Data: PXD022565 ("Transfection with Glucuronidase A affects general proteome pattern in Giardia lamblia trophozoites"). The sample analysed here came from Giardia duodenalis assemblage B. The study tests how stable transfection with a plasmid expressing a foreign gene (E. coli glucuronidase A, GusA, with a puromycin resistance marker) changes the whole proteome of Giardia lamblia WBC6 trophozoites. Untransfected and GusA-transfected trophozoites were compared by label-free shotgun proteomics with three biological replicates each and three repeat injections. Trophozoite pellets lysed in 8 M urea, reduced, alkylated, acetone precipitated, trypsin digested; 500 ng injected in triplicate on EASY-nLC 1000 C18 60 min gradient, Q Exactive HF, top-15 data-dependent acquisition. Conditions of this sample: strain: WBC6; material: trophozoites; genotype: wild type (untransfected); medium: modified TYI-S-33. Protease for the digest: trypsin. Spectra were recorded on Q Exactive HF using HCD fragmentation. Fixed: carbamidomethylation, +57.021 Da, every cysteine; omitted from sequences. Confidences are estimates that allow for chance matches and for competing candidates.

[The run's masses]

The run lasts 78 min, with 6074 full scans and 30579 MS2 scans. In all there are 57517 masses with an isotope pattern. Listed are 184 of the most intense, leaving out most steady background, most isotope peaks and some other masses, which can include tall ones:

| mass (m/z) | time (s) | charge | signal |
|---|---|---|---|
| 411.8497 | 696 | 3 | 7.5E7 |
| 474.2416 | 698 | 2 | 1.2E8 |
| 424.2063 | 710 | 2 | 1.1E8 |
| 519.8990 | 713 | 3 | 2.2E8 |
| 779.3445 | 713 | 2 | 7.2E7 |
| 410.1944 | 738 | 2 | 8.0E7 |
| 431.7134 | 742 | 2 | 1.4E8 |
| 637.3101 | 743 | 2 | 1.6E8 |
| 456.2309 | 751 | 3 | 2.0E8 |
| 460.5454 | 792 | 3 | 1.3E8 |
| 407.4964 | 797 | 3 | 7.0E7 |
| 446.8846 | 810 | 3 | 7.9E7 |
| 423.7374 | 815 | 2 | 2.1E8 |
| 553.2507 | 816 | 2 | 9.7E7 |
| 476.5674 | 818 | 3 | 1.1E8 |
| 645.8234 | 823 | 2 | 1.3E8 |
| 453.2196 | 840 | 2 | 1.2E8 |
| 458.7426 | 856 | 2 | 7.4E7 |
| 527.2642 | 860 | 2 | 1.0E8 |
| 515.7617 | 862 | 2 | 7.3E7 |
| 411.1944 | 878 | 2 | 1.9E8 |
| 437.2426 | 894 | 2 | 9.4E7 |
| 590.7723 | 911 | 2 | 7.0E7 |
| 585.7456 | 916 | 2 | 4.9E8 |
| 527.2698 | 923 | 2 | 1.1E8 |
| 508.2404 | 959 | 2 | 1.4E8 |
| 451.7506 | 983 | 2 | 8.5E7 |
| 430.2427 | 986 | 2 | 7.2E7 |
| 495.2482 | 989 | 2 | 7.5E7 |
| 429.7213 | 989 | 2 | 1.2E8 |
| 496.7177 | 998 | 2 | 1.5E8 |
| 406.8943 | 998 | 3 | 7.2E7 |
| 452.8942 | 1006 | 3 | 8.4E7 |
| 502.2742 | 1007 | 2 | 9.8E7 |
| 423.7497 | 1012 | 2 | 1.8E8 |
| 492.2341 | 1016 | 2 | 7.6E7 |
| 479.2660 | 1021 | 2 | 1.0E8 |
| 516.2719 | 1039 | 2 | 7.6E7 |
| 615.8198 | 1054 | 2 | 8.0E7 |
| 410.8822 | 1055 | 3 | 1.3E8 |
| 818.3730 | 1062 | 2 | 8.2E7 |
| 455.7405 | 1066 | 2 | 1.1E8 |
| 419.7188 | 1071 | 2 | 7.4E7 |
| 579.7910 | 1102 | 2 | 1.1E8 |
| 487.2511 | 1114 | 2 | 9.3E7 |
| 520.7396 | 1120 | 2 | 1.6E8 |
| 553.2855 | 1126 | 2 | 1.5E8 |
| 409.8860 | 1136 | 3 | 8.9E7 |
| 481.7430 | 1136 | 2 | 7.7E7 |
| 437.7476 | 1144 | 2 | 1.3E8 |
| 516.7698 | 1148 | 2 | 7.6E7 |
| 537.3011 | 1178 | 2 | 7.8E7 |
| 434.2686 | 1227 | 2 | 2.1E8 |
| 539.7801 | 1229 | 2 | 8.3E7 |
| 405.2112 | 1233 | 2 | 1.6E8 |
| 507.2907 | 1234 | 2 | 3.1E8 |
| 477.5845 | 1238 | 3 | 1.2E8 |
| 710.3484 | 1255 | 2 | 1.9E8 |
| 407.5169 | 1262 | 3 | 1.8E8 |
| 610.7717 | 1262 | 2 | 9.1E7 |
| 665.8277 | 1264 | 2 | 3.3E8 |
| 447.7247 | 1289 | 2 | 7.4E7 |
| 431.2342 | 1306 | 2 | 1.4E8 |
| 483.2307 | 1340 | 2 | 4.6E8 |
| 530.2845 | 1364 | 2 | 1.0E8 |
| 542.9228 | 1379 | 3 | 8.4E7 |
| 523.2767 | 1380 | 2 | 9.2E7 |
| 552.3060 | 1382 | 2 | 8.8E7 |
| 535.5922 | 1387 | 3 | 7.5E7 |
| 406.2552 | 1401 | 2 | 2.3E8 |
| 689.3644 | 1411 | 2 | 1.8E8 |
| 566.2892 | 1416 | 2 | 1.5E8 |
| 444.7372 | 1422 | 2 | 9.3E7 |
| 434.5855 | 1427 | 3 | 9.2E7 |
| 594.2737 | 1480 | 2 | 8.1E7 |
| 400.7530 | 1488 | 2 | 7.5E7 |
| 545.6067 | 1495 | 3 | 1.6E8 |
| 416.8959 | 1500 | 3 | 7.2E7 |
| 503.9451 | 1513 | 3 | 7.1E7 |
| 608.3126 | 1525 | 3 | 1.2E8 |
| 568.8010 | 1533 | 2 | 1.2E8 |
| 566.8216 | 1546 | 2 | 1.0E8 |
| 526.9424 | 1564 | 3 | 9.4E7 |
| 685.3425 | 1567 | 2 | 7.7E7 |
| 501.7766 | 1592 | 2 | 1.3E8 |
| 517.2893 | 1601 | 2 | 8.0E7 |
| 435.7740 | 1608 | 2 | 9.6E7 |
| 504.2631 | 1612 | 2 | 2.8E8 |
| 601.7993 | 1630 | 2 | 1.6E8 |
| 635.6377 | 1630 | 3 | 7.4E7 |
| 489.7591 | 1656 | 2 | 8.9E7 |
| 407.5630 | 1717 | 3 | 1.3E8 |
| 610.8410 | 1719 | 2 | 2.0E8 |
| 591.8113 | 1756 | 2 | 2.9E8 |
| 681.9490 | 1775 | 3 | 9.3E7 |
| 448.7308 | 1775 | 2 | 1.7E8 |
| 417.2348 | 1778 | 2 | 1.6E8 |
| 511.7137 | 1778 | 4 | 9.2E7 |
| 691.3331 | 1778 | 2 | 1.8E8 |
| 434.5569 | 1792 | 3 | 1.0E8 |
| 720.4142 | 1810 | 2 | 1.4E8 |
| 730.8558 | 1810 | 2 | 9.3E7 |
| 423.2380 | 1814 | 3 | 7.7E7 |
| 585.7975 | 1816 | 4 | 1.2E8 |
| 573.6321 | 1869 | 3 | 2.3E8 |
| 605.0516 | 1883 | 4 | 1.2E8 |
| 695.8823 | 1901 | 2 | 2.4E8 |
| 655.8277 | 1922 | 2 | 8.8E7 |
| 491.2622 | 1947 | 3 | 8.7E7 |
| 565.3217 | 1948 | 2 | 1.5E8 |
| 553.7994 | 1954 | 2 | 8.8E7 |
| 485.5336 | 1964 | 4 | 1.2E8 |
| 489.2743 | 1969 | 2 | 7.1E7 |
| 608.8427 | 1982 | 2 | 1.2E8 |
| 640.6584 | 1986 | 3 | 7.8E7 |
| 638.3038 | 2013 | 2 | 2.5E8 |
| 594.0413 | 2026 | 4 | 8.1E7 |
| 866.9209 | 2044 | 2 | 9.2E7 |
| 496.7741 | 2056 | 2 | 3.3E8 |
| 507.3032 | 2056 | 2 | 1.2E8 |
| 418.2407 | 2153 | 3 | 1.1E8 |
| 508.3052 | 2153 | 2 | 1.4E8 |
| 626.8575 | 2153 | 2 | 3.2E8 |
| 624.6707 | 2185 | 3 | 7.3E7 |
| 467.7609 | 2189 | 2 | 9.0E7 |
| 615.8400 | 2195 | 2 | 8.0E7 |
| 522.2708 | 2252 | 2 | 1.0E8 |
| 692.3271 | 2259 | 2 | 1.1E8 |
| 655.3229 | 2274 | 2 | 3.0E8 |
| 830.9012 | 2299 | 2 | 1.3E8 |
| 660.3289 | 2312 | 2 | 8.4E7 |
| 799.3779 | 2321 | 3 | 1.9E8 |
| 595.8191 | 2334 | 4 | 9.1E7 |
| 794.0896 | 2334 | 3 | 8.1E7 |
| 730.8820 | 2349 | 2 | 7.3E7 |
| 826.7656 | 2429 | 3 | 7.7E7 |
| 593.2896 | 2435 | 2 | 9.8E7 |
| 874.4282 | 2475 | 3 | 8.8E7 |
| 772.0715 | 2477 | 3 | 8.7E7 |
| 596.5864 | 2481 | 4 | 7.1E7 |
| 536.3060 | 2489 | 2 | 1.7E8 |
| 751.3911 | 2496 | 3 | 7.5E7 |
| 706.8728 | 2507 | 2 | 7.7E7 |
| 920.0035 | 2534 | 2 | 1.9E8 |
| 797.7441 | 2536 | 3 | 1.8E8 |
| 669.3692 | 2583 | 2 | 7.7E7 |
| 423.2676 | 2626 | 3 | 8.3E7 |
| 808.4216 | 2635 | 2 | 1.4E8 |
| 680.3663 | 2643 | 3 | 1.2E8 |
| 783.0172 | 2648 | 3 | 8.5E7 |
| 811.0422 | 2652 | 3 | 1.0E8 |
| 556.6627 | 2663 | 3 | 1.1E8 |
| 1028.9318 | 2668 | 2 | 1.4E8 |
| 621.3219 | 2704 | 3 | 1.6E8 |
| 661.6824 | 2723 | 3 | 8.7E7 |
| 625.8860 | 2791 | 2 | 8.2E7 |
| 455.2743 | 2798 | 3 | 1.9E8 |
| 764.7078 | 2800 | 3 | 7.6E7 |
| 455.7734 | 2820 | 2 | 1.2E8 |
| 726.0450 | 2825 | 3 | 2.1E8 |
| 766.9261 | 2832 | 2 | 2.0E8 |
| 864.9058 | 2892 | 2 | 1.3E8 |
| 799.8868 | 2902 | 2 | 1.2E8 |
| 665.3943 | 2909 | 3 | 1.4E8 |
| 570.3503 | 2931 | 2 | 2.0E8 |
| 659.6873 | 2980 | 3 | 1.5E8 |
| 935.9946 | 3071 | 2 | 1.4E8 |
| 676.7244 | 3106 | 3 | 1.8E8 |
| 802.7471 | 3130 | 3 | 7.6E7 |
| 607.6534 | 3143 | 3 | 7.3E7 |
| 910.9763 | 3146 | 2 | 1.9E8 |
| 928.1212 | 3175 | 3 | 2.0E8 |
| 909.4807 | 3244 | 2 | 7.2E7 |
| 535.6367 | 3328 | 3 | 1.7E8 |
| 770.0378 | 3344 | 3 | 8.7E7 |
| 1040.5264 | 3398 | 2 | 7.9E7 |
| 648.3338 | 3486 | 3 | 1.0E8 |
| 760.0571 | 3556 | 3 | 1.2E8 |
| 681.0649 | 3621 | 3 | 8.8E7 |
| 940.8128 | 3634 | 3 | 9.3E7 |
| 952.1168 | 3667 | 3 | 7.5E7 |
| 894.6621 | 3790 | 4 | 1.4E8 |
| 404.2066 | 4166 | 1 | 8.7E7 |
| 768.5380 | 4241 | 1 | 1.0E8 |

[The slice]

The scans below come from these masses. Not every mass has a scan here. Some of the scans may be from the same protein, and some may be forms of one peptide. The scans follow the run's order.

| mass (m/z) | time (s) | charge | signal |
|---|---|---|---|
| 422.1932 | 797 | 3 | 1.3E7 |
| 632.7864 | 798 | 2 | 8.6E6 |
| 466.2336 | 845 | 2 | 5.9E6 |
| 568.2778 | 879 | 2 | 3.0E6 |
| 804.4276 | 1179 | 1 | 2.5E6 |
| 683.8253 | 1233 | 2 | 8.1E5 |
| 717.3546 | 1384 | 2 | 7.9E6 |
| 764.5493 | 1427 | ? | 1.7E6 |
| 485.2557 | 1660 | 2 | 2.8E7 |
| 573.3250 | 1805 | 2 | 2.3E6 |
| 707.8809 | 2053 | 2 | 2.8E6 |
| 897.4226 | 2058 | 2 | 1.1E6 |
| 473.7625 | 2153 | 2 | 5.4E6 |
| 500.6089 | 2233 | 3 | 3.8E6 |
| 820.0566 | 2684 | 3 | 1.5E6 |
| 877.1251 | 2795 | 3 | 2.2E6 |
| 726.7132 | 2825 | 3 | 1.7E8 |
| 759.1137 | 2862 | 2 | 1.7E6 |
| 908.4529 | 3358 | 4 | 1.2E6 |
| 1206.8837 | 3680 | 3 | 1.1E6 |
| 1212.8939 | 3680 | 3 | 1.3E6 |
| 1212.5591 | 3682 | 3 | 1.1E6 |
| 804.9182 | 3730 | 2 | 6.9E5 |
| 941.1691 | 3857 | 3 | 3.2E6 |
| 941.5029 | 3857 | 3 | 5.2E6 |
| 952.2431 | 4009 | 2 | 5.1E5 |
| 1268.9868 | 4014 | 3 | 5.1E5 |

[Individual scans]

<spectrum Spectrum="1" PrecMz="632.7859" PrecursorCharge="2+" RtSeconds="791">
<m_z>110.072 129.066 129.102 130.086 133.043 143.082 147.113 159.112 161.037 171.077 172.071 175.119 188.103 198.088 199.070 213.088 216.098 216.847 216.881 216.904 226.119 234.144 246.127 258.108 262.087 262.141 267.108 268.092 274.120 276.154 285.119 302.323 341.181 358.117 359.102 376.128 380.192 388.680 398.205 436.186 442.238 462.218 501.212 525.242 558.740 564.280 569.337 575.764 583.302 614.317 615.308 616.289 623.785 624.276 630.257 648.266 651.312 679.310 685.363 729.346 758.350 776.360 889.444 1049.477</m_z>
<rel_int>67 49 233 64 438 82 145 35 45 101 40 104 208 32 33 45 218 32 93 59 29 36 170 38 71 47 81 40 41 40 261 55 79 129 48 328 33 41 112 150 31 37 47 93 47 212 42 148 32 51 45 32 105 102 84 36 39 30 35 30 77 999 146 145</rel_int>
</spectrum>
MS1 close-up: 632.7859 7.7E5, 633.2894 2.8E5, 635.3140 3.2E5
Leading candidate: NTCIPDKCEK - 99%
Assigned peaks: 129.102 y1-H2O | 130.086 y1-NH3 | 133.043 C(cam) immonium | 147.113 y1 | 188.103 a2 | 198.088 b2-H2O | 199.070 b2-NH3 | 213.088 internal PD | 216.098 b2 | 246.127 internal CI-CO | 262.087 internal TC | 274.120 internal CI | 276.154 y2 | 341.181 internal PDK | 358.117 b3-H2O | 359.102 b3-NH3 | 376.128 b3 | 388.680 y6^2 | 436.186 y3 | 501.212 internal PDKC | 525.242 y8^2 | 564.280 y4 | 575.764 y9^2 | 623.785 precursor-H2O^2 | 624.276 precursor-NH3^2 | 630.257 internal PDKCE | 679.310 y5 | 758.350 y6-H2O | 776.360 y6 | 889.444 y7 | 1049.477 y8

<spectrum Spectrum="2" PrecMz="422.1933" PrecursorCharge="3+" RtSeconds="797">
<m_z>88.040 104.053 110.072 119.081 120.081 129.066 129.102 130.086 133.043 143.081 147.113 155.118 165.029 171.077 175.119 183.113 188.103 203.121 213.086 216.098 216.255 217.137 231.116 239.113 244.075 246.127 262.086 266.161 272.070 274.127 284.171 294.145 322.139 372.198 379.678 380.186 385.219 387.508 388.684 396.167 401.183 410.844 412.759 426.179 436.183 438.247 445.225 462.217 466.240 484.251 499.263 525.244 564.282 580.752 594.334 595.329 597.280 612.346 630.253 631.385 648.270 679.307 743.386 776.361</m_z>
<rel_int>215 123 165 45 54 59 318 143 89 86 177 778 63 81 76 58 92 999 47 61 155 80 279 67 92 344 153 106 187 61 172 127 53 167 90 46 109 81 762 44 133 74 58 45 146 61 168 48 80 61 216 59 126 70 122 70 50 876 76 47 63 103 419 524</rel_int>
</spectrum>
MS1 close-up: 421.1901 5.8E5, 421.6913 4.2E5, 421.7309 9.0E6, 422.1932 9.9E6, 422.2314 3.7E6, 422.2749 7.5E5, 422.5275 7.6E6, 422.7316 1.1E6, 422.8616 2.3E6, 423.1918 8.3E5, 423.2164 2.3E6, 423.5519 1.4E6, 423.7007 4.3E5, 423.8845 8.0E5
The same neutral mass as scan 1, at another charge and at about the same time. Recurring here: scan 1's b2, y1, y3, y4, y5, y6, y6^2 and y8^2.
Leading candidate: NTCIPDKCEK - 99%
Assigned peaks: 88.040 D immonium | 129.102 y1-H2O | 130.086 y1-NH3 | 133.043 C(cam) immonium | 147.113 y1 | 188.103 a2 | 216.098 b2 | 274.127 y4-NH3^2 | 379.678 y6-H2O^2 | 388.684 y6^2 | 436.183 y3 | 445.225 y7^2 | 525.244 y8^2 | 564.282 y4 | 630.253 internal PDKCE | 679.307 y5 | 776.361 y6

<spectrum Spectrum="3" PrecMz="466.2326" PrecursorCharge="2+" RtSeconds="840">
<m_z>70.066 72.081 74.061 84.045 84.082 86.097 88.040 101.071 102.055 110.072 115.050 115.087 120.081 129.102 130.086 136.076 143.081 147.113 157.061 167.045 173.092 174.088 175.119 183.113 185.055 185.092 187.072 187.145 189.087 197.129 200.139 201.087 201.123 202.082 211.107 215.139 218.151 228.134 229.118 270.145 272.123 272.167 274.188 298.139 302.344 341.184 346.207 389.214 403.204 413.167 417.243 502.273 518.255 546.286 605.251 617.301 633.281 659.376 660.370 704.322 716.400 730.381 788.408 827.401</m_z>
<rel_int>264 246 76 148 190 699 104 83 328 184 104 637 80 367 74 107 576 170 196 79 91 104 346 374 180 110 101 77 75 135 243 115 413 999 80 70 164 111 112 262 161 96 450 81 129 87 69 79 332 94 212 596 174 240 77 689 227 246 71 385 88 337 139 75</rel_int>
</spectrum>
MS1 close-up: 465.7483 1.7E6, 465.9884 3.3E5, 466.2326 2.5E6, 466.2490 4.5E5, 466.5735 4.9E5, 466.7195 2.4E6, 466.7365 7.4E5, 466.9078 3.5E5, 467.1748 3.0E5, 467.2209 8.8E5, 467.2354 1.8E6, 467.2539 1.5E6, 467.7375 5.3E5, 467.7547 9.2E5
Leading candidate: SNLDVNNR - 99%
Source protein: Lipid-binding serum glycoprotein C-terminal domain-containing protein (QR46_3443, A0A132NR05)
Assigned peaks: 72.081 V immonium | 86.097 L/I immonium | 88.040 D immonium | 174.088 a2 | 175.119 y1 | 185.055 b2-NH3 | 202.082 b2 | 298.139 b3-NH3 | 403.204 y3 | 413.167 b4-NH3 | 502.273 y4 | 617.301 y5 | 730.381 y6 | 827.401 y7-NH3
Further peaks fit a co-eluting peptide: EVADEDVR (2+), giving 229.118 b2 | 274.188 y2 | 389.214 y3 | 518.255 y4 | 633.281 y5 | 704.322 y6

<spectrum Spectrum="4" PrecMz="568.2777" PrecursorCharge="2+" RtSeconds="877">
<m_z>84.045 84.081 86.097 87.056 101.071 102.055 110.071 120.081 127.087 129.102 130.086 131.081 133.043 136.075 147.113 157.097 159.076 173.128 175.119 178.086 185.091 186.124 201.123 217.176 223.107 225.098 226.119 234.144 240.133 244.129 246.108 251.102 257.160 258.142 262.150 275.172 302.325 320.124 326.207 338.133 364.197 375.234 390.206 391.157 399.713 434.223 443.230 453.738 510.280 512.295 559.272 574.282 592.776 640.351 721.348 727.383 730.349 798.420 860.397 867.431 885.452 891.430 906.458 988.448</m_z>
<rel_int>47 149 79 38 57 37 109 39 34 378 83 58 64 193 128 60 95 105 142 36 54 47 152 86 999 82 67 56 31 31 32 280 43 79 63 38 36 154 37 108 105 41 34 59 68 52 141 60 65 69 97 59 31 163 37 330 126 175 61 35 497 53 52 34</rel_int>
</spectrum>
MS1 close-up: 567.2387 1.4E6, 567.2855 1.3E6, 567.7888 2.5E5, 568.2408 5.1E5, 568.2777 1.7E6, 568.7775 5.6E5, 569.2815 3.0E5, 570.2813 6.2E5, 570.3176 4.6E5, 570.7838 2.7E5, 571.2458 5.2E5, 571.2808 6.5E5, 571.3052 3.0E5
Leading candidate: SYSASAGHLSR - 99%
Assigned peaks: 86.097 L/I immonium | 110.071 H immonium | 131.081 internal SA-CO | 136.075 Y immonium | 159.076 internal SA | 173.128 internal LS-CO | 175.119 y1 | 201.123 internal LS | 223.107 a2 | 246.108 internal SAS | 251.102 b2 | 262.150 y2 | 320.124 b3-H2O | 338.133 b3 | 364.197 y7^2 | 375.234 y3 | 391.157 b4-H2O | 399.713 y8^2 | 434.223 y9-H2O^2 | 443.230 y9^2 | 512.295 y4 | 559.272 precursor-H2O^2 | 640.351 y6 | 727.383 y7 | 798.420 y8 | 885.452 y9

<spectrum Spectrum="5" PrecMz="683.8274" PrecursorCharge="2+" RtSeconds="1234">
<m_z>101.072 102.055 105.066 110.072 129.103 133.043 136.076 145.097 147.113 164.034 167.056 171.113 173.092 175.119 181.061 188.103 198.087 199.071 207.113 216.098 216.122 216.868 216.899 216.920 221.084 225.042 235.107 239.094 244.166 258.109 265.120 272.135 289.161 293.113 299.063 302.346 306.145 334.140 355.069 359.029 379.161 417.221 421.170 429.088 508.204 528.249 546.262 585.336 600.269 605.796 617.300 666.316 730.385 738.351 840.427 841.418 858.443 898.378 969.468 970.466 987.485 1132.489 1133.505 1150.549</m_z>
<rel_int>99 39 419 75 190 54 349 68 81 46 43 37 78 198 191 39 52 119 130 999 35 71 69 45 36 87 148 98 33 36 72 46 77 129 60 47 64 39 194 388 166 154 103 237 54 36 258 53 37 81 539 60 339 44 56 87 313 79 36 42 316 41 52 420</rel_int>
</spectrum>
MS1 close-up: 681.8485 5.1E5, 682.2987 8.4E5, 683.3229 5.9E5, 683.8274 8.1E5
Leading candidate: not identified

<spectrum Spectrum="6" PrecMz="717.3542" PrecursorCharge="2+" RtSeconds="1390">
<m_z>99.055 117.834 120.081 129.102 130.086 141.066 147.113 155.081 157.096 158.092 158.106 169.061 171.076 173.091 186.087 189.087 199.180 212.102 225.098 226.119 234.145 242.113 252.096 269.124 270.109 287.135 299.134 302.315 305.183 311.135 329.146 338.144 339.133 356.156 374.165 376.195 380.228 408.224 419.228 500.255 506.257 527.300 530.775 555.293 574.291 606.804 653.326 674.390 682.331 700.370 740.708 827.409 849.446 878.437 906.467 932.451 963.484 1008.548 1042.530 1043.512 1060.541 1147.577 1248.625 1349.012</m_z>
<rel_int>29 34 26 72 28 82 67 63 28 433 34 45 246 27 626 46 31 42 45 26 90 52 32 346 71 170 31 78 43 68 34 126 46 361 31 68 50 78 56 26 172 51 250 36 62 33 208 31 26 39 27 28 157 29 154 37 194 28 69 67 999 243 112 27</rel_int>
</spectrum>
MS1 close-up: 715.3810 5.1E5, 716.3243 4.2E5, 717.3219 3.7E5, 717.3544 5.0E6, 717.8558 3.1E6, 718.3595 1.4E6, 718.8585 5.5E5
Leading candidate: NATSPGGPVFSNASK - 99%
Assigned peaks: 120.081 F immonium | 129.102 y1-H2O | 130.086 y1-NH3 | 147.113 y1 | 155.081 internal PG | 158.092 a2 | 169.061 b2-NH3 | 171.076 internal TS-H2O | 173.091 internal AT | 186.087 b2 | 189.087 internal TS | 212.102 internal PGG | 234.145 y2 | 242.113 internal SPG | 269.124 b3-H2O | 270.109 b3-NH3 | 287.135 b3 | 299.134 internal SPGG | 305.183 y3 | 356.156 b4-H2O | 374.165 b4 | 408.224 internal PGGPV | 419.228 y4 | 506.257 y5 | 530.775 y11^2 | 555.293 internal PGGPVF | 574.291 y12^2 | 653.326 y6 | 849.446 y8 | 906.467 y9 | 963.484 y10 | 1042.530 y11-H2O | 1043.512 y11-NH3 | 1060.541 y11 | 1147.577 y12 | 1248.625 y13

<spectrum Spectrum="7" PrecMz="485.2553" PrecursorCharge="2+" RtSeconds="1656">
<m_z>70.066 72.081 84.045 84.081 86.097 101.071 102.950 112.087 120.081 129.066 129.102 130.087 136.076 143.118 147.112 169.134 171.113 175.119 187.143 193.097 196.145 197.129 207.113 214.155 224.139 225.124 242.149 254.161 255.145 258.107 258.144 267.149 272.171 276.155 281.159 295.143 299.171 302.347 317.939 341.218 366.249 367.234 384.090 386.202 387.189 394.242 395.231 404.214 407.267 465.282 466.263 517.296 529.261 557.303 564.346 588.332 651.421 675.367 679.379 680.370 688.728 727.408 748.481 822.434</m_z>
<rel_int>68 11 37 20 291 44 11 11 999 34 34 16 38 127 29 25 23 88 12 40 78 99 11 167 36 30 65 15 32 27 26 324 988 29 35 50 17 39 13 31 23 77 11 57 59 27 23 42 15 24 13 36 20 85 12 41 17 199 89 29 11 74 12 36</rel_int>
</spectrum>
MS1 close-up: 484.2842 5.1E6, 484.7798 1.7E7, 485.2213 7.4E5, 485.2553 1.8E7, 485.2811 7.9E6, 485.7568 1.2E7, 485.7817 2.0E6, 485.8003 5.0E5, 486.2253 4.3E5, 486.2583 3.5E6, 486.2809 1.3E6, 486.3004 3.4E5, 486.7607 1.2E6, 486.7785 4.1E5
Leading candidate: FFSAIQEK - 99%
Assigned peaks: 84.045 E-H2O immonium | 84.081 K-NH3 immonium | 86.097 L/I immonium | 101.071 Q immonium | 120.081 F immonium | 129.102 y1-H2O | 130.087 y1-NH3 | 147.112 y1 | 214.155 internal IQ-CO | 242.149 internal IQ | 258.107 internal QE | 258.144 y2-H2O | 267.149 a2 | 276.155 y2 | 295.143 b2 | 386.202 y3-H2O | 387.189 y3-NH3 | 404.214 y3 | 517.296 y4 | 588.332 y5 | 675.367 y6 | 822.434 y7

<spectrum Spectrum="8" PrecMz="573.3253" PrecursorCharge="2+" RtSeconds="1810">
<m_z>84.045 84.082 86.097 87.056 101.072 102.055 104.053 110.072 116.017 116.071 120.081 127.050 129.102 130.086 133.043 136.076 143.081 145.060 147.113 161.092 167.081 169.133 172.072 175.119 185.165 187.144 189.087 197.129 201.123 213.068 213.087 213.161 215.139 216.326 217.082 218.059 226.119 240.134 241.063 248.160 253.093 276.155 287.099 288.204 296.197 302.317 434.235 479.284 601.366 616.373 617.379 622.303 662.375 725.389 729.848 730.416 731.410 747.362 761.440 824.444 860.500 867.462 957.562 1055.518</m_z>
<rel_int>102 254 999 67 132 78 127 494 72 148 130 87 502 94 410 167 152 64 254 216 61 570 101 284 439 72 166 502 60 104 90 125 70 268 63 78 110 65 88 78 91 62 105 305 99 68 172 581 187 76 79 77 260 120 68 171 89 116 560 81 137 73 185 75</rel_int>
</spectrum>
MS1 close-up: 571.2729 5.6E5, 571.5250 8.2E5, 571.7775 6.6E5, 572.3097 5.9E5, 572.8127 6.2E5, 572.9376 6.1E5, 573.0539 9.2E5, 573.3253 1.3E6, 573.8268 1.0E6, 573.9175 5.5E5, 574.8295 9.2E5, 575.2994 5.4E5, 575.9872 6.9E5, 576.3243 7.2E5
Leading candidate: STPVVSSVLEK - 99%
Assigned peaks: 84.045 E-H2O immonium | 84.082 K-NH3 immonium | 86.097 L/I immonium | 102.055 E immonium | 129.102 y1-H2O | 130.086 y1-NH3 | 147.113 y1 | 161.092 a2 | 189.087 b2 | 276.155 y2 | 296.197 internal PVV | 479.284 y9^2 | 662.375 y6 | 761.440 y7 | 860.500 y8 | 957.562 y9

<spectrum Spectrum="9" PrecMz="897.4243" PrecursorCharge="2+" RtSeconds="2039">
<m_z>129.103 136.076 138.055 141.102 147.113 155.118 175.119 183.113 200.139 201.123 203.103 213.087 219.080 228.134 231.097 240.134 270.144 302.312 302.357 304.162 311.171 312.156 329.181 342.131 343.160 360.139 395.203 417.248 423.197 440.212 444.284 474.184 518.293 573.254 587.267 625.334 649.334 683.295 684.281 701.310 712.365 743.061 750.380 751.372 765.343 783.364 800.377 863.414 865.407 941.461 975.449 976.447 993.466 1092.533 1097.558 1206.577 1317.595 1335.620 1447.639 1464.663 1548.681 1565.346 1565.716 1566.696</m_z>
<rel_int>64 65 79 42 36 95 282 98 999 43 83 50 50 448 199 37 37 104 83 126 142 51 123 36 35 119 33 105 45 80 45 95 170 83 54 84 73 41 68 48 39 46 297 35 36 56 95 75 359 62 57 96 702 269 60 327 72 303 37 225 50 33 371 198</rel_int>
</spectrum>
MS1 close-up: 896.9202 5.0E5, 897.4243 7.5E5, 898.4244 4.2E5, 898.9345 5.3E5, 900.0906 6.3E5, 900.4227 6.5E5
Leading candidate: NITEENVQDTMTLER selected as M+1 - 99%
Assigned peaks: 175.119 y1 | 200.139 a2 | 203.103 internal TE-CO | 213.087 internal TE-H2O | 228.134 b2 | 231.097 internal TE | 304.162 y2 | 311.171 b3-H2O | 312.156 b3-NH3 | 329.181 b3 | 342.131 internal TEE-H2O | 343.160 internal ENV | 360.139 internal TEE | 417.248 y3 | 440.212 b4-H2O | 474.184 internal TEEN | 518.293 y4 | 587.267 b5 | 649.334 y5 | 683.295 b6-H2O | 684.281 b6-NH3 | 701.310 b6 | 750.380 y6 | 783.364 y13^2 | 800.377 b7 | 865.407 y7 | 975.449 y8-H2O | 976.447 y8-NH3 | 993.466 y8 | 1092.533 y9 | 1206.577 y10 | 1335.620 y11 | 1447.639 y12-NH3 | 1464.663 y12 | 1548.681 y13-NH3 | 1565.716 y13

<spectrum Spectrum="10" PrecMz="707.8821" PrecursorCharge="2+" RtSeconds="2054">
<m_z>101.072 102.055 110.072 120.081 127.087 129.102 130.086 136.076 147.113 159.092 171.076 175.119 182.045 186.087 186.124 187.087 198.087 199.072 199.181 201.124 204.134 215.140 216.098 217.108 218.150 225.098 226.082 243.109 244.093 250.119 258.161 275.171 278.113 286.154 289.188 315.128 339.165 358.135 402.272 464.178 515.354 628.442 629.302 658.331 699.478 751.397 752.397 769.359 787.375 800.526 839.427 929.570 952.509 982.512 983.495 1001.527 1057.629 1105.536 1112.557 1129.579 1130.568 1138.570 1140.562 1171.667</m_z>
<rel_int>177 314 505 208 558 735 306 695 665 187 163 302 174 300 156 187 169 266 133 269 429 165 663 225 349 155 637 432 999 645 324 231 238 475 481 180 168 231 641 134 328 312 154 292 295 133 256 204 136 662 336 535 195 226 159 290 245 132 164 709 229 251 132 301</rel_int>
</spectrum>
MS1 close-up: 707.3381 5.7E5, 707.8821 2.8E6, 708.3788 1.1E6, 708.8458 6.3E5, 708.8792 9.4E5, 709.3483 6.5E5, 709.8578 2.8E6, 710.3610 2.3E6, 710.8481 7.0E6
Leading candidate: NENQETALILAAK - 99%
Assigned peaks: 101.072 Q immonium | 102.055 E immonium | 129.102 y1-H2O | 130.086 y1-NH3 | 147.113 y1 | 201.124 y2-NH3 | 216.098 a2 | 218.150 y2 | 226.082 b2-H2O | 244.093 b2 | 289.188 y3 | 358.135 b3 | 402.272 y4 | 515.354 y5 | 628.442 y6 | 699.478 y7 | 800.526 y8 | 929.570 y9 | 1057.629 y10 | 1171.667 y11
Further peaks fit a co-eluting peptide: NYGEISAASAAFSK (2+), giving 278.113 b2 | 464.178 b4 | 752.397 y8 | 839.427 y9 | 952.509 y10 | 1138.570 y12

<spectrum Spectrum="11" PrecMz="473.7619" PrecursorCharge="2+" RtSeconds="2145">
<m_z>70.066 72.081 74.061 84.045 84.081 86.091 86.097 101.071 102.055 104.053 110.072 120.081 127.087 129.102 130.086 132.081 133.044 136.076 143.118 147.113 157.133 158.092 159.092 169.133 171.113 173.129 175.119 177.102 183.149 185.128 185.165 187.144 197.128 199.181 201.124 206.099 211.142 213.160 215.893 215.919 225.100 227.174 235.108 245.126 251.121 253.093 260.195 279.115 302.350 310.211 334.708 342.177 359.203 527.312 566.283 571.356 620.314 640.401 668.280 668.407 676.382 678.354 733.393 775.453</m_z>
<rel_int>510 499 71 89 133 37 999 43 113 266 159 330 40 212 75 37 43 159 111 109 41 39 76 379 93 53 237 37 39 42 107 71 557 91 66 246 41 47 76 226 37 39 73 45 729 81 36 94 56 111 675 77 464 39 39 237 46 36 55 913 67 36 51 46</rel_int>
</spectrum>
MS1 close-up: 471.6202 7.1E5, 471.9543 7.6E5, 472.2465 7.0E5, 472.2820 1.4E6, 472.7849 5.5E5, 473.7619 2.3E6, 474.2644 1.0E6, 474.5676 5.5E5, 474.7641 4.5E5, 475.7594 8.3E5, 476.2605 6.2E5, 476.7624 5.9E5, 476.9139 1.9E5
Leading candidate: MFPVIPSR - 55%
Assigned peaks: 70.066 P immonium | 72.081 V immonium | 86.097 L/I immonium | 104.053 M immonium | 120.081 F immonium | 158.092 y1-NH3 | 169.133 internal PV-CO | 175.119 y1 | 183.149 internal IP-CO | 185.165 internal VI-CO | 197.128 internal PV | 211.142 internal IP | 213.160 internal VI | 245.126 y2-NH3 | 251.121 a2 | 279.115 b2 | 310.211 internal PVI | 334.708 y6^2 | 342.177 y3-NH3 | 359.203 y3 | 571.356 y5 | 668.407 y6

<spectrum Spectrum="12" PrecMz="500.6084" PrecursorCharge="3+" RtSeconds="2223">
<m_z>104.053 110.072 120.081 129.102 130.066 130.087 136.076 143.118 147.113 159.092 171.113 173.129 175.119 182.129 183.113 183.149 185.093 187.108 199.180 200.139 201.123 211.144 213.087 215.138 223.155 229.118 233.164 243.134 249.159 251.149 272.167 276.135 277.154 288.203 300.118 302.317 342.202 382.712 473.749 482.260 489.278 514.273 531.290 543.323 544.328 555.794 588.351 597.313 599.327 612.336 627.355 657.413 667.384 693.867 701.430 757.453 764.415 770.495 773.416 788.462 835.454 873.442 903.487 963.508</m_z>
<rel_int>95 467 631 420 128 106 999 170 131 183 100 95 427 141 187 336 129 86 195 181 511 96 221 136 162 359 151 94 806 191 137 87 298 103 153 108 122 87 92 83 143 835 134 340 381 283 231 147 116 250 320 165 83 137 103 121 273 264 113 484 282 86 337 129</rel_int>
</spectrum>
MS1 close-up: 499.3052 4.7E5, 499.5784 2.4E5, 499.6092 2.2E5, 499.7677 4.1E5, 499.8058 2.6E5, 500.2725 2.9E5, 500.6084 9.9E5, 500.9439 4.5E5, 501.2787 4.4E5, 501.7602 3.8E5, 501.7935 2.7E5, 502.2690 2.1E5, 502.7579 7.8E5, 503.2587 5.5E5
Leading candidate: IYIFQAHLPQNR - 99%
Assigned peaks: 110.072 H immonium | 120.081 F immonium | 136.076 Y immonium | 175.119 y1 | 183.149 internal LP-CO | 211.144 internal LP | 223.155 internal HL-CO | 249.159 a2 | 251.149 internal HL | 276.135 internal FQ | 277.154 b2 | 382.712 y6^2 | 473.749 y8-NH3^2 | 482.260 y8^2 | 514.273 y4 | 555.794 y9^2 | 612.336 y10^2 | 627.355 y5 | 693.867 y11^2 | 764.415 y6 | 835.454 y7 | 963.508 y8

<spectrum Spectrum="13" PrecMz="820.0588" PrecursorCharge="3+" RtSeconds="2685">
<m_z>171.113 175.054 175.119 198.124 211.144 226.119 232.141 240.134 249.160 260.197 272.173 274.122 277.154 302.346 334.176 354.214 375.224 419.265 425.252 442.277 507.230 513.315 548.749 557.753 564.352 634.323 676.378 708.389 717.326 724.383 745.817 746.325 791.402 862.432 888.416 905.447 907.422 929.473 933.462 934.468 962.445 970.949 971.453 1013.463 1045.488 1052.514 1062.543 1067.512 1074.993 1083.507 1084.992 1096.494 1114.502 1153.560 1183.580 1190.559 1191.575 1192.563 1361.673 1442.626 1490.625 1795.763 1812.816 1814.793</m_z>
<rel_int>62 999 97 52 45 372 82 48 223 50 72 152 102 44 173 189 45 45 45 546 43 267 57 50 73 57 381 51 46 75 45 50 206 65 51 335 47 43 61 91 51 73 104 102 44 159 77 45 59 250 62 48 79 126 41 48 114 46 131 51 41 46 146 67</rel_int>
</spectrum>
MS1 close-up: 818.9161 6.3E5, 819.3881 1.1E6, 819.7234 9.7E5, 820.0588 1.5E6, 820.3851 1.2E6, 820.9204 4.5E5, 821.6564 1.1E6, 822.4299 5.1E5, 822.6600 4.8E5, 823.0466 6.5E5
Leading candidate: unknown

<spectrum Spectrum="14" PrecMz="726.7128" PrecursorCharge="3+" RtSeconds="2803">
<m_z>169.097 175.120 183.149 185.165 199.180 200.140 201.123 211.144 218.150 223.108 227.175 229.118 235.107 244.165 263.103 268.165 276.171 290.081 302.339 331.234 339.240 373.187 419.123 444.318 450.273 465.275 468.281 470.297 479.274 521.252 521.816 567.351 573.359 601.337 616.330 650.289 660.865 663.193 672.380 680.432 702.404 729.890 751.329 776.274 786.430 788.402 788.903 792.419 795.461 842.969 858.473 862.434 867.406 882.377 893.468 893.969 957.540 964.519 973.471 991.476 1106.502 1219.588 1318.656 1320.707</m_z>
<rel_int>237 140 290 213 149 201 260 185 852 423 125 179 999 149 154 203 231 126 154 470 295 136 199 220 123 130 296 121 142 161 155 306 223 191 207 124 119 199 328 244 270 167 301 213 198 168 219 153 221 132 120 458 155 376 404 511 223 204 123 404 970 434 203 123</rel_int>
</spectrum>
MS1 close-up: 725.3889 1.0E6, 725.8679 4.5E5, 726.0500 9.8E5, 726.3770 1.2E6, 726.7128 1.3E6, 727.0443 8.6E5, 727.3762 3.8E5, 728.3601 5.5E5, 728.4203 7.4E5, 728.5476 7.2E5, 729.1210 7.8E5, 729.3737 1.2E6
Leading candidate: SYDQLLDVRPNIPEIYSR - 90%
Assigned peaks: 175.120 y1 | 223.108 a2 | 672.380 y11^2 | 729.890 y12^2 | 786.430 y13^2 | 842.969 y14^2 | 964.519 y16^2
Further peaks fit a co-eluting peptide: DFKPIKEVIDECEEIIAK (3+), giving 218.150 y2 | 263.103 b2 | 331.234 y3 | 444.318 y4 | 573.359 y5 | 601.337 b5 | 702.404 y6 | 858.473 b7 | 862.434 y7 | 957.540 b8 | 991.476 y8 | 1106.502 y9 | 1219.588 y10 | 1318.656 y11

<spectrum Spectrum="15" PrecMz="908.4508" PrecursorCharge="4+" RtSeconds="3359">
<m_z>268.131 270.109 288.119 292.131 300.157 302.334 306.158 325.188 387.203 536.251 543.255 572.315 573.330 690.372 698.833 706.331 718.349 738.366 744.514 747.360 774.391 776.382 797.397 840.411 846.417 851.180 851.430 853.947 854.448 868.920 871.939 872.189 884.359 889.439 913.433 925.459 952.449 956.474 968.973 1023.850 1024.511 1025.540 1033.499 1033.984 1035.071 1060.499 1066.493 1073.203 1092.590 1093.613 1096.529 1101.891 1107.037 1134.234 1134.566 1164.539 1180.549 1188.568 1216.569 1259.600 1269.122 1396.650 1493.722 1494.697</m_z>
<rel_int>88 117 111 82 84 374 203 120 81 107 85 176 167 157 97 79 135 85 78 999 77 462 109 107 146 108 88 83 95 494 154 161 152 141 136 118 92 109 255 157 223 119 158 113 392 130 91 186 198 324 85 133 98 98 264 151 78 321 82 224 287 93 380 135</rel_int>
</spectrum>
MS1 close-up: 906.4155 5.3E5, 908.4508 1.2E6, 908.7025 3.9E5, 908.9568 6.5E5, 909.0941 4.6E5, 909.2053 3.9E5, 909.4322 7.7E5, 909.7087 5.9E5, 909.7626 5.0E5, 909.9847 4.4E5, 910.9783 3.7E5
Leading candidate: AGTPSFGFSIKPLN[Deamidated]FESLGSVPHAGAFHPLMEMR - 55% / AGTPSFGFSIKPLNFESLGSVPHAGAFHPLMEMR selected as M+1 - 25%
The 1 Da shift has two readings: isotope or deamidation.
Assigned peaks (first sequence): 292.131 internal SFG | 306.158 y2 | 536.251 internal PSFGF | 543.255 b6-H2O | 698.833 y12^2 | 738.366 y20^3 | 747.360 y13^2 | 774.391 b15-H2O^2 | 776.382 y6 | 840.411 y15^2 | 851.180 y31^4 | 851.430 y31^4 M+1 | 868.920 y16^2 | 889.439 y24^3 | 913.433 y7 | 925.459 y17^2 | 968.973 y18^2 | 1024.511 y19-H2O^2 | 1033.499 y19^2 | 1060.499 y8 | 1073.203 y29^3 | 1107.037 y20^2 | 1134.566 y31^3 | 1164.539 y21^2 | 1188.568 y10 | 1259.600 y11 | 1396.650 y12 | 1493.722 y13

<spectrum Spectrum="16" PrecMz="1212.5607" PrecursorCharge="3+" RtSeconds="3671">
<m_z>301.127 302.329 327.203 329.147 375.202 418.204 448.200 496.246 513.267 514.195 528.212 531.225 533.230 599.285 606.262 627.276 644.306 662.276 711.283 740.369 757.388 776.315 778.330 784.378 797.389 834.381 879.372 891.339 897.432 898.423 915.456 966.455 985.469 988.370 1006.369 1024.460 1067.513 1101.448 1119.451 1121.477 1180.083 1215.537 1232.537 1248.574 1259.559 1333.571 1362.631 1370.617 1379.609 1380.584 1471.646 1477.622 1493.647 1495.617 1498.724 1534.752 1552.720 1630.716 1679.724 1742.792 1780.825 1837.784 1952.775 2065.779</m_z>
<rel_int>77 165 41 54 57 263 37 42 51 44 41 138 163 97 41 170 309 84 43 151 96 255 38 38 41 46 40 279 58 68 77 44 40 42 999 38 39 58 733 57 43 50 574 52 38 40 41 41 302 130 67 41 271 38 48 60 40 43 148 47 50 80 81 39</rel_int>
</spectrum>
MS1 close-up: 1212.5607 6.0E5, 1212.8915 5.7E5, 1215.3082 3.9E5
Leading candidate: IAMDNVLGTSTYSGAALDGTW[Oxidation]NFLIDDNEDGDAR selected as M+2 - 90%
Assigned peaks: 327.203 internal NVL | 329.147 internal DNV | 375.202 internal NFL | 418.204 y4 | 528.212 b5-NH3 | 533.230 y5 | 627.276 b6-NH3 | 644.306 b6 | 662.276 y6 | 740.369 b7-NH3 | 757.388 b7 | 776.315 y7 | 797.389 b8-NH3 | 891.339 y8 | 915.456 b9 | 985.469 b10-NH3 | 1006.369 y9 | 1101.448 y10-H2O | 1119.451 y10 | 1232.537 y11 | 1379.609 y12 | 1493.647 y13 | 1552.720 b16 | 1780.825 b18

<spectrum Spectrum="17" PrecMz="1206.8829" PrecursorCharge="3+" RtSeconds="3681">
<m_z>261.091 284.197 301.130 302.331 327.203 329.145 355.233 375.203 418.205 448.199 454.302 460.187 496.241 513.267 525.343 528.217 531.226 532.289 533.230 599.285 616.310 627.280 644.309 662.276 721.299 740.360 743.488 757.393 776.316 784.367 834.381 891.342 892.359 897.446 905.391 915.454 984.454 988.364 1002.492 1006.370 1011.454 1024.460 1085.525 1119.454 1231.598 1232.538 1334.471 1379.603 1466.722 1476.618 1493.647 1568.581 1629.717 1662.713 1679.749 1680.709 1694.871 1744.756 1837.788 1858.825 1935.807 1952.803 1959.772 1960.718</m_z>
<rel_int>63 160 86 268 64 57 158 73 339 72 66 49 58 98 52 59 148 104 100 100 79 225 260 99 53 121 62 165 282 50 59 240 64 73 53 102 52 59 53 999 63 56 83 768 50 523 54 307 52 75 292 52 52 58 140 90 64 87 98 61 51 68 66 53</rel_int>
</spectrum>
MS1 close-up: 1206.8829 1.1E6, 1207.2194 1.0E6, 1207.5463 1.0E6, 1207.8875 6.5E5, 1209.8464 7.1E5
Leading candidate: IAMDNVLGTSTYSGAALDGTWNFLIDDNEDGDAR selected as M+1 - 99%
Assigned peaks: 301.130 internal WN | 327.203 internal NVL | 329.145 internal DNV | 375.203 internal NFL | 418.205 y4 | 448.199 internal WNF | 460.187 internal MDNV | 528.217 b5-NH3 | 533.230 y5 | 616.310 a6 | 627.280 b6-NH3 | 644.309 b6 | 662.276 y6 | 740.360 b7-NH3 | 757.393 b7 | 776.316 y7 | 891.342 y8 | 897.446 b9-H2O | 915.454 b9 | 988.364 y9-H2O | 1002.492 b10 | 1006.370 y9 | 1024.460 y18-H2O^2 | 1085.525 b11-H2O | 1119.454 y10 | 1232.538 y11 | 1379.603 y12 | 1476.618 y13-NH3 | 1493.647 y13 | 1662.713 y14-NH3 | 1679.749 y14 | 1837.788 y16 | 1935.807 y17-NH3 | 1952.803 y17

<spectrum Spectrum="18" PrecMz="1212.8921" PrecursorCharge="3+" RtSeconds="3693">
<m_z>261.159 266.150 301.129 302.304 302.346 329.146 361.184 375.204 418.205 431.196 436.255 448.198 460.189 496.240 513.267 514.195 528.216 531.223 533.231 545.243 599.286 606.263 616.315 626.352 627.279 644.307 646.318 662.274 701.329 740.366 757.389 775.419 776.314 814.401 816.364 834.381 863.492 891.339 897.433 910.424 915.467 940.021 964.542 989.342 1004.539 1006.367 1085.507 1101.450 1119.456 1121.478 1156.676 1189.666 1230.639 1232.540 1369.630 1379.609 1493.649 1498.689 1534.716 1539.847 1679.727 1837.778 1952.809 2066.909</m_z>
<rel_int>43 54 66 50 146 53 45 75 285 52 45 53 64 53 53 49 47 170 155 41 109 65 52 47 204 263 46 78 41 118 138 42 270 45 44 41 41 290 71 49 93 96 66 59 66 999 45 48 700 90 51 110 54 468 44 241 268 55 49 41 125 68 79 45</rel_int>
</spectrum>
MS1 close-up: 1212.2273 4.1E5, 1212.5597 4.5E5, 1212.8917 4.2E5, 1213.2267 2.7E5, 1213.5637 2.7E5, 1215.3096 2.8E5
Leading candidate: IAMDNVLGTSTYSGAALDGTW[Oxidation]NFLIDDNEDGDAR selected as M+3 - 90%
Assigned peaks: 261.159 internal FL | 329.146 internal DNV | 361.184 y3 | 375.204 internal NFL | 418.205 y4 | 431.196 b4 | 460.189 internal MDNV | 528.216 b5-NH3 | 533.231 y5 | 545.243 b5 | 616.315 a6 | 627.279 b6-NH3 | 644.307 b6 | 662.274 y6 | 740.366 b7-NH3 | 757.389 b7 | 776.314 y7 | 891.339 y8 | 915.467 b9 | 989.342 y9-NH3 | 1006.367 y9 | 1101.450 y10-H2O | 1119.456 y10 | 1232.540 y11 | 1379.609 y12 | 1493.649 y13 | 1534.716 b16-H2O

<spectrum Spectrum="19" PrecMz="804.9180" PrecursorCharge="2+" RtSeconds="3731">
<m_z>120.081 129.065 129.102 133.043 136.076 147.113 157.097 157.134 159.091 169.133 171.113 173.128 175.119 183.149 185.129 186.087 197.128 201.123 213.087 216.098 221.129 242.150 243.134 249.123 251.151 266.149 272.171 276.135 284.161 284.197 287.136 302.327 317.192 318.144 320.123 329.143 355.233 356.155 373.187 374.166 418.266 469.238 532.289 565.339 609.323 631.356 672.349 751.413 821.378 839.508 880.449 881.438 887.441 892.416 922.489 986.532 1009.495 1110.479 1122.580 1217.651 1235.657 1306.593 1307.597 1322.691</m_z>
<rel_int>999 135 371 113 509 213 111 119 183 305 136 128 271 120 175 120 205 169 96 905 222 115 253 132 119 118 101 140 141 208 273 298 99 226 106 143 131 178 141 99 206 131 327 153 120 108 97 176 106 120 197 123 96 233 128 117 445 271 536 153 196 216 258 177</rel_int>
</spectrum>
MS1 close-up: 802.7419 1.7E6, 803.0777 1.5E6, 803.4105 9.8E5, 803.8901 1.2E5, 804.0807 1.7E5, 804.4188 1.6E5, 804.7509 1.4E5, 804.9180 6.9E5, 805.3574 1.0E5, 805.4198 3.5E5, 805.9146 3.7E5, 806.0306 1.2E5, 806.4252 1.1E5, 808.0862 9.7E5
Leading candidate: TNASLLEEWFSAIK - 99%
Assigned peaks: 120.081 F immonium | 129.102 y1-H2O | 147.113 y1 | 157.134 internal AI-CO | 159.091 W immonium | 173.128 internal SL-CO | 185.129 internal AI | 186.087 internal NA | 201.123 internal SL | 216.098 b2 | 243.134 internal LE | 287.136 b3 | 356.155 b4-H2O | 374.166 b4 | 418.266 y4 | 469.238 b5-H2O | 565.339 y5 | 609.323 y10-H2O^2 | 751.413 y6 | 880.449 y7 | 1009.495 y8 | 1122.580 y9 | 1217.651 y10-H2O | 1235.657 y10 | 1322.691 y11

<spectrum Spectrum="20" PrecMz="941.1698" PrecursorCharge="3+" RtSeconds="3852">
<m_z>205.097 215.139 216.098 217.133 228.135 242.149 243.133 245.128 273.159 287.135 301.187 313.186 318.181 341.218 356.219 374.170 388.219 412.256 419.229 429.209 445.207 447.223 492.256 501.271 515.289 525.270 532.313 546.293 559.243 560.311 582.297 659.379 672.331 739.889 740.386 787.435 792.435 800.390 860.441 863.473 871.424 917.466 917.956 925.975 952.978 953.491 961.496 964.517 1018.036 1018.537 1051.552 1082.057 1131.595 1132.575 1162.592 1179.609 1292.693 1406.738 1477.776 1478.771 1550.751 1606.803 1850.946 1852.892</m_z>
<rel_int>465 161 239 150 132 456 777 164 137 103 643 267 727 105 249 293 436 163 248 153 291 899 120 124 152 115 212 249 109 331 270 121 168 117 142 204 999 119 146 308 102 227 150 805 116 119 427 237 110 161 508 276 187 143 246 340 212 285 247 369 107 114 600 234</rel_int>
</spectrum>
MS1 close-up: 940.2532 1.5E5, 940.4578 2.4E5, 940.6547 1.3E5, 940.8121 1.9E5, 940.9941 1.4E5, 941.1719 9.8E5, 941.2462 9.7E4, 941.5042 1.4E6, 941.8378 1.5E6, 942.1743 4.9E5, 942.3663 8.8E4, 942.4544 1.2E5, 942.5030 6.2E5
Leading candidate: GFLEIVGALAPFEANLQSTAPLGHSPGK - 99%
Assigned peaks: 205.097 b2 | 215.139 internal LE-CO | 216.098 internal QS | 217.133 internal PF-CO | 228.135 internal NL | 242.149 internal LQ | 243.133 internal LE | 245.128 internal PF | 301.187 y3 | 313.186 internal GALA | 318.181 b3 | 341.218 internal IVGA | 356.219 internal LEI | 374.170 internal PFE | 388.219 y4 | 419.229 a4 | 429.209 b4-H2O | 445.207 internal APFE | 447.223 b4 | 492.256 internal PLGHS | 532.313 a5 | 560.311 b5 | 582.297 y6 | 659.379 b6 | 672.331 internal PFEANL | 787.435 b8 | 792.435 y8 | 863.473 y9 | 917.466 y18-NH3^2 | 925.975 y18^2 | 952.978 y19-NH3^2 | 961.496 y19^2 | 964.517 y10 | 1018.036 y20^2 | 1018.537 y20^2 M+1 | 1051.552 y11 | 1082.057 y22^2 | 1131.595 y23^2 | 1162.592 y12-NH3 | 1179.609 y12 | 1292.693 y13 | 1406.738 y14 | 1477.776 y15 | 1478.771 y15 M+1 | 1606.803 y16 | 1850.946 y18

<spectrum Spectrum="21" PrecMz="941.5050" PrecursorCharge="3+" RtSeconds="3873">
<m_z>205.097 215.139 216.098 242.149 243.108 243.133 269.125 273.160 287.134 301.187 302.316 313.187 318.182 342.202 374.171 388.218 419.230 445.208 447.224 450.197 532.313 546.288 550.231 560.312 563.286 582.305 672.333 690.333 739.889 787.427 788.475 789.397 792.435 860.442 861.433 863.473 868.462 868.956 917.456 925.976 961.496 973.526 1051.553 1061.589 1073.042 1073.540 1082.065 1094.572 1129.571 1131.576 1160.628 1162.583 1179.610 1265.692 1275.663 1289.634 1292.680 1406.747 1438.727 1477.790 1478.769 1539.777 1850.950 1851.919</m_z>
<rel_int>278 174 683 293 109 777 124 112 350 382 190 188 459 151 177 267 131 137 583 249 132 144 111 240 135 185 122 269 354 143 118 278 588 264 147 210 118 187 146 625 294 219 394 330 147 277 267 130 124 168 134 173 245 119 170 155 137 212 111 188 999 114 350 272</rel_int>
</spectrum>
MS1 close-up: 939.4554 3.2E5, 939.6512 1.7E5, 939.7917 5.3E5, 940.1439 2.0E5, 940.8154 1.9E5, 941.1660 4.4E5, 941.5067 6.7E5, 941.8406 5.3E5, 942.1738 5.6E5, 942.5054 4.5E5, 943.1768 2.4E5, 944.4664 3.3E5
Leading candidate: GFLEIVGALAPFEANLQSTAPLGHSPGK selected as M+1 - 99%
Assigned peaks: 205.097 b2 | 215.139 internal LE-CO | 216.098 internal QS | 242.149 internal LQ | 243.133 internal LE | 301.187 y3 | 313.187 internal GALA | 318.182 b3 | 342.202 internal EIV | 374.171 internal PFE | 388.218 y4 | 419.230 a4 | 445.208 internal APFE | 447.224 b4 | 532.313 a5 | 560.312 b5 | 582.305 y6 | 672.333 internal PFEANL | 787.427 b8 | 792.435 y8 | 863.473 y9 | 917.456 y18-NH3^2 | 925.976 y18^2 | 961.496 y19^2 | 1051.553 y11 | 1073.042 y22-H2O^2 | 1073.540 y22-NH3^2 | 1082.065 y22^2 | 1162.583 y12-NH3 | 1179.610 y12 | 1275.663 y13-NH3 | 1292.680 y13 | 1406.747 y14 | 1477.790 y15 | 1850.950 y18

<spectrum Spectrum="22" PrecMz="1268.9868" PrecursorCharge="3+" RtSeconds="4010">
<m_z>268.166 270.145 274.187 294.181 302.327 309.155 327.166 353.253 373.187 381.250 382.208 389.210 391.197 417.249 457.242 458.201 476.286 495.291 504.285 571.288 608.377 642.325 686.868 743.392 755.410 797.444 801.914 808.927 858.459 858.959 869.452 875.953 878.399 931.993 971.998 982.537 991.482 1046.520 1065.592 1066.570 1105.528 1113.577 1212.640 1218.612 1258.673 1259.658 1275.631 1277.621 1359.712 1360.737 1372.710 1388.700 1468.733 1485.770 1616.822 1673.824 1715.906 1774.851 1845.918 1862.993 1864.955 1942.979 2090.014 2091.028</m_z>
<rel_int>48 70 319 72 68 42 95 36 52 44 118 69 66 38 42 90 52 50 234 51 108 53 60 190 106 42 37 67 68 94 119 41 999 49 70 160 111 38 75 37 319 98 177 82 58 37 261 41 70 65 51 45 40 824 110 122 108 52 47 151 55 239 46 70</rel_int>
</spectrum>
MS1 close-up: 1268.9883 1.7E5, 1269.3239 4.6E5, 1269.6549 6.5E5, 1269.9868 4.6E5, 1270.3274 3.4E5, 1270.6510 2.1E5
Leading candidate: DKFIPPVYNAINIMVFPATGMPIGINIPNYDDVR - 99%
Assigned peaks: 268.166 internal PIG | 270.145 internal PAT | 274.187 y2 | 294.181 internal PPV | 327.166 internal PATG | 373.187 b3-H2O | 381.250 internal PIGI | 389.210 y3 | 391.197 b3 | 457.242 internal PPVY | 476.286 a4 | 495.291 internal PIGIN | 504.285 b4 | 571.288 internal PPVYN | 608.377 internal PIGINI | 642.325 internal PPVYNA | 686.868 b12^2 | 743.392 y13^2 | 797.444 b7 | 808.927 b14^2 | 858.459 b15^2 | 858.959 b15^2 M+1 | 878.399 y7 | 931.993 b16^2 | 971.998 y18^2 | 991.482 y8 | 1066.570 b19^2 | 1105.528 y9 | 1218.612 y10 | 1258.673 b11 | 1275.631 y11 | 1372.710 b12 | 1388.700 y12 | 1468.733 y13-NH3 | 1485.770 y13 | 1616.822 b14 | 1673.824 y15 | 1715.906 b15 | 1774.851 y16 | 1845.918 y17 | 1862.993 b16 | 1942.979 y18 | 2090.014 y19 | 2091.028 y19 M+1

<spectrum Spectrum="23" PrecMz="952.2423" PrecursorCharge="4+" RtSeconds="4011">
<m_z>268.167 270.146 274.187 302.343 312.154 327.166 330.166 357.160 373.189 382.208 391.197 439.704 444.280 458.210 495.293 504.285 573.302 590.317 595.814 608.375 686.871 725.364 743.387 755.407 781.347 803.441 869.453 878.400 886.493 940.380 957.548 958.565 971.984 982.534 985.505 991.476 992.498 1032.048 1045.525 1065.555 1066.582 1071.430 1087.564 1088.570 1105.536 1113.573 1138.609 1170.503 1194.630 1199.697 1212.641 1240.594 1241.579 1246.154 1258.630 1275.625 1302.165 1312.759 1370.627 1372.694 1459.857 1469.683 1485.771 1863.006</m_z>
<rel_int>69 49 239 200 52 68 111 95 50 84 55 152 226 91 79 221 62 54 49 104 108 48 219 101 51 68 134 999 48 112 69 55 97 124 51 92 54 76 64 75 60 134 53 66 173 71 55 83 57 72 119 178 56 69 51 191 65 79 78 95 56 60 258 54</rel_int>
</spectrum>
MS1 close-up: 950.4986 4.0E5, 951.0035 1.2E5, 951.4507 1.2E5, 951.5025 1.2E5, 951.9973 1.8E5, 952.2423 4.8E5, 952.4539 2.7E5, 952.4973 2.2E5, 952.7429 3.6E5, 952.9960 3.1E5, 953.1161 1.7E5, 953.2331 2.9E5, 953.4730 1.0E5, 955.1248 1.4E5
Leading candidate: DKFIPPVYNAINIMVFPATGMPIGINIPNYDDVR selected as M+1 - 90%
Assigned peaks: 268.167 internal PIG | 270.146 internal PAT | 274.187 y2 | 327.166 internal PATG | 373.189 b3-H2O | 391.197 b3 | 439.704 y7^2 | 458.210 internal PATGM | 495.293 internal PIGIN | 504.285 b4 | 573.302 b10^2 | 608.375 internal PIGINI | 686.871 b12^2 | 743.387 y13^2 | 781.347 y6 | 878.400 y7 | 971.984 y18^2 | 991.476 y8 | 1045.525 y19^2 | 1066.582 b19^2 | 1105.536 y9 | 1275.625 y11 | 1485.771 y13 | 1863.006 b16

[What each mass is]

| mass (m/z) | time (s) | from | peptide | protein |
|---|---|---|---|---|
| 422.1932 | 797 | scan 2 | NTCIPDKCEK | - |
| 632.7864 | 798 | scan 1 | NTCIPDKCEK | - |
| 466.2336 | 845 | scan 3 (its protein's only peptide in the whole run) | SNLDVNNR | Lipid-binding serum glycoprotein C-terminal domain-containing protein (A0A132NR05) (rests on one peptide) |
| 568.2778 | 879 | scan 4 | SYSASAGHLSR | - |
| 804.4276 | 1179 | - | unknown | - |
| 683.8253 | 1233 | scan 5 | unknown | - |
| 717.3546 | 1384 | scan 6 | NATSPGGPVFSNASK | - |
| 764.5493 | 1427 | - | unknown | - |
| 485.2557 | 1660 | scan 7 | FFSAIQEK | - |
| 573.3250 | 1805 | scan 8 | STPVVSSVLEK | - |
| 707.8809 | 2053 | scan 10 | NENQETALILAAK | - |
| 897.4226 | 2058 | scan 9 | NITEENVQDTMTLER selected as M+1 | - |
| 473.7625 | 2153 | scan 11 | MFPVIPSR (uncertain) | - |
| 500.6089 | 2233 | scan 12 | IYIFQAHLPQNR | - |
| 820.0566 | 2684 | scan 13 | unknown | - |
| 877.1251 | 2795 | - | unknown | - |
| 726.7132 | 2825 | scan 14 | SYDQLLDVRPNIPEIYSR | - |
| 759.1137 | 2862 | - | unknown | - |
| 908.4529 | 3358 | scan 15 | AGTPSFGFSIKPLN[Deamidated]FESLGSVPHAGAFHPLMEMR (uncertain) | - |
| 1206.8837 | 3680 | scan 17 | IAMDNVLGTSTYSGAALDGTWNFLIDDNEDGDAR selected as M+1 | - |
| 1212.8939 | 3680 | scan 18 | IAMDNVLGTSTYSGAALDGTW[Oxidation]NFLIDDNEDGDAR selected as M+3 | - |
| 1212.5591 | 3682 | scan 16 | IAMDNVLGTSTYSGAALDGTW[Oxidation]NFLIDDNEDGDAR selected as M+2 | - |
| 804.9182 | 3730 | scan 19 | TNASLLEEWFSAIK | - |
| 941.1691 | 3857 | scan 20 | GFLEIVGALAPFEANLQSTAPLGHSPGK | - |
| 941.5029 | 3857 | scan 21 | GFLEIVGALAPFEANLQSTAPLGHSPGK selected as M+1 | - |
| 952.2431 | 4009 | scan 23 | DKFIPPVYNAINIMVFPATGMPIGINIPNYDDVR selected as M+1 | - |
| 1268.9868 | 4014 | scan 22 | DKFIPPVYNAINIMVFPATGMPIGINIPNYDDVR | - |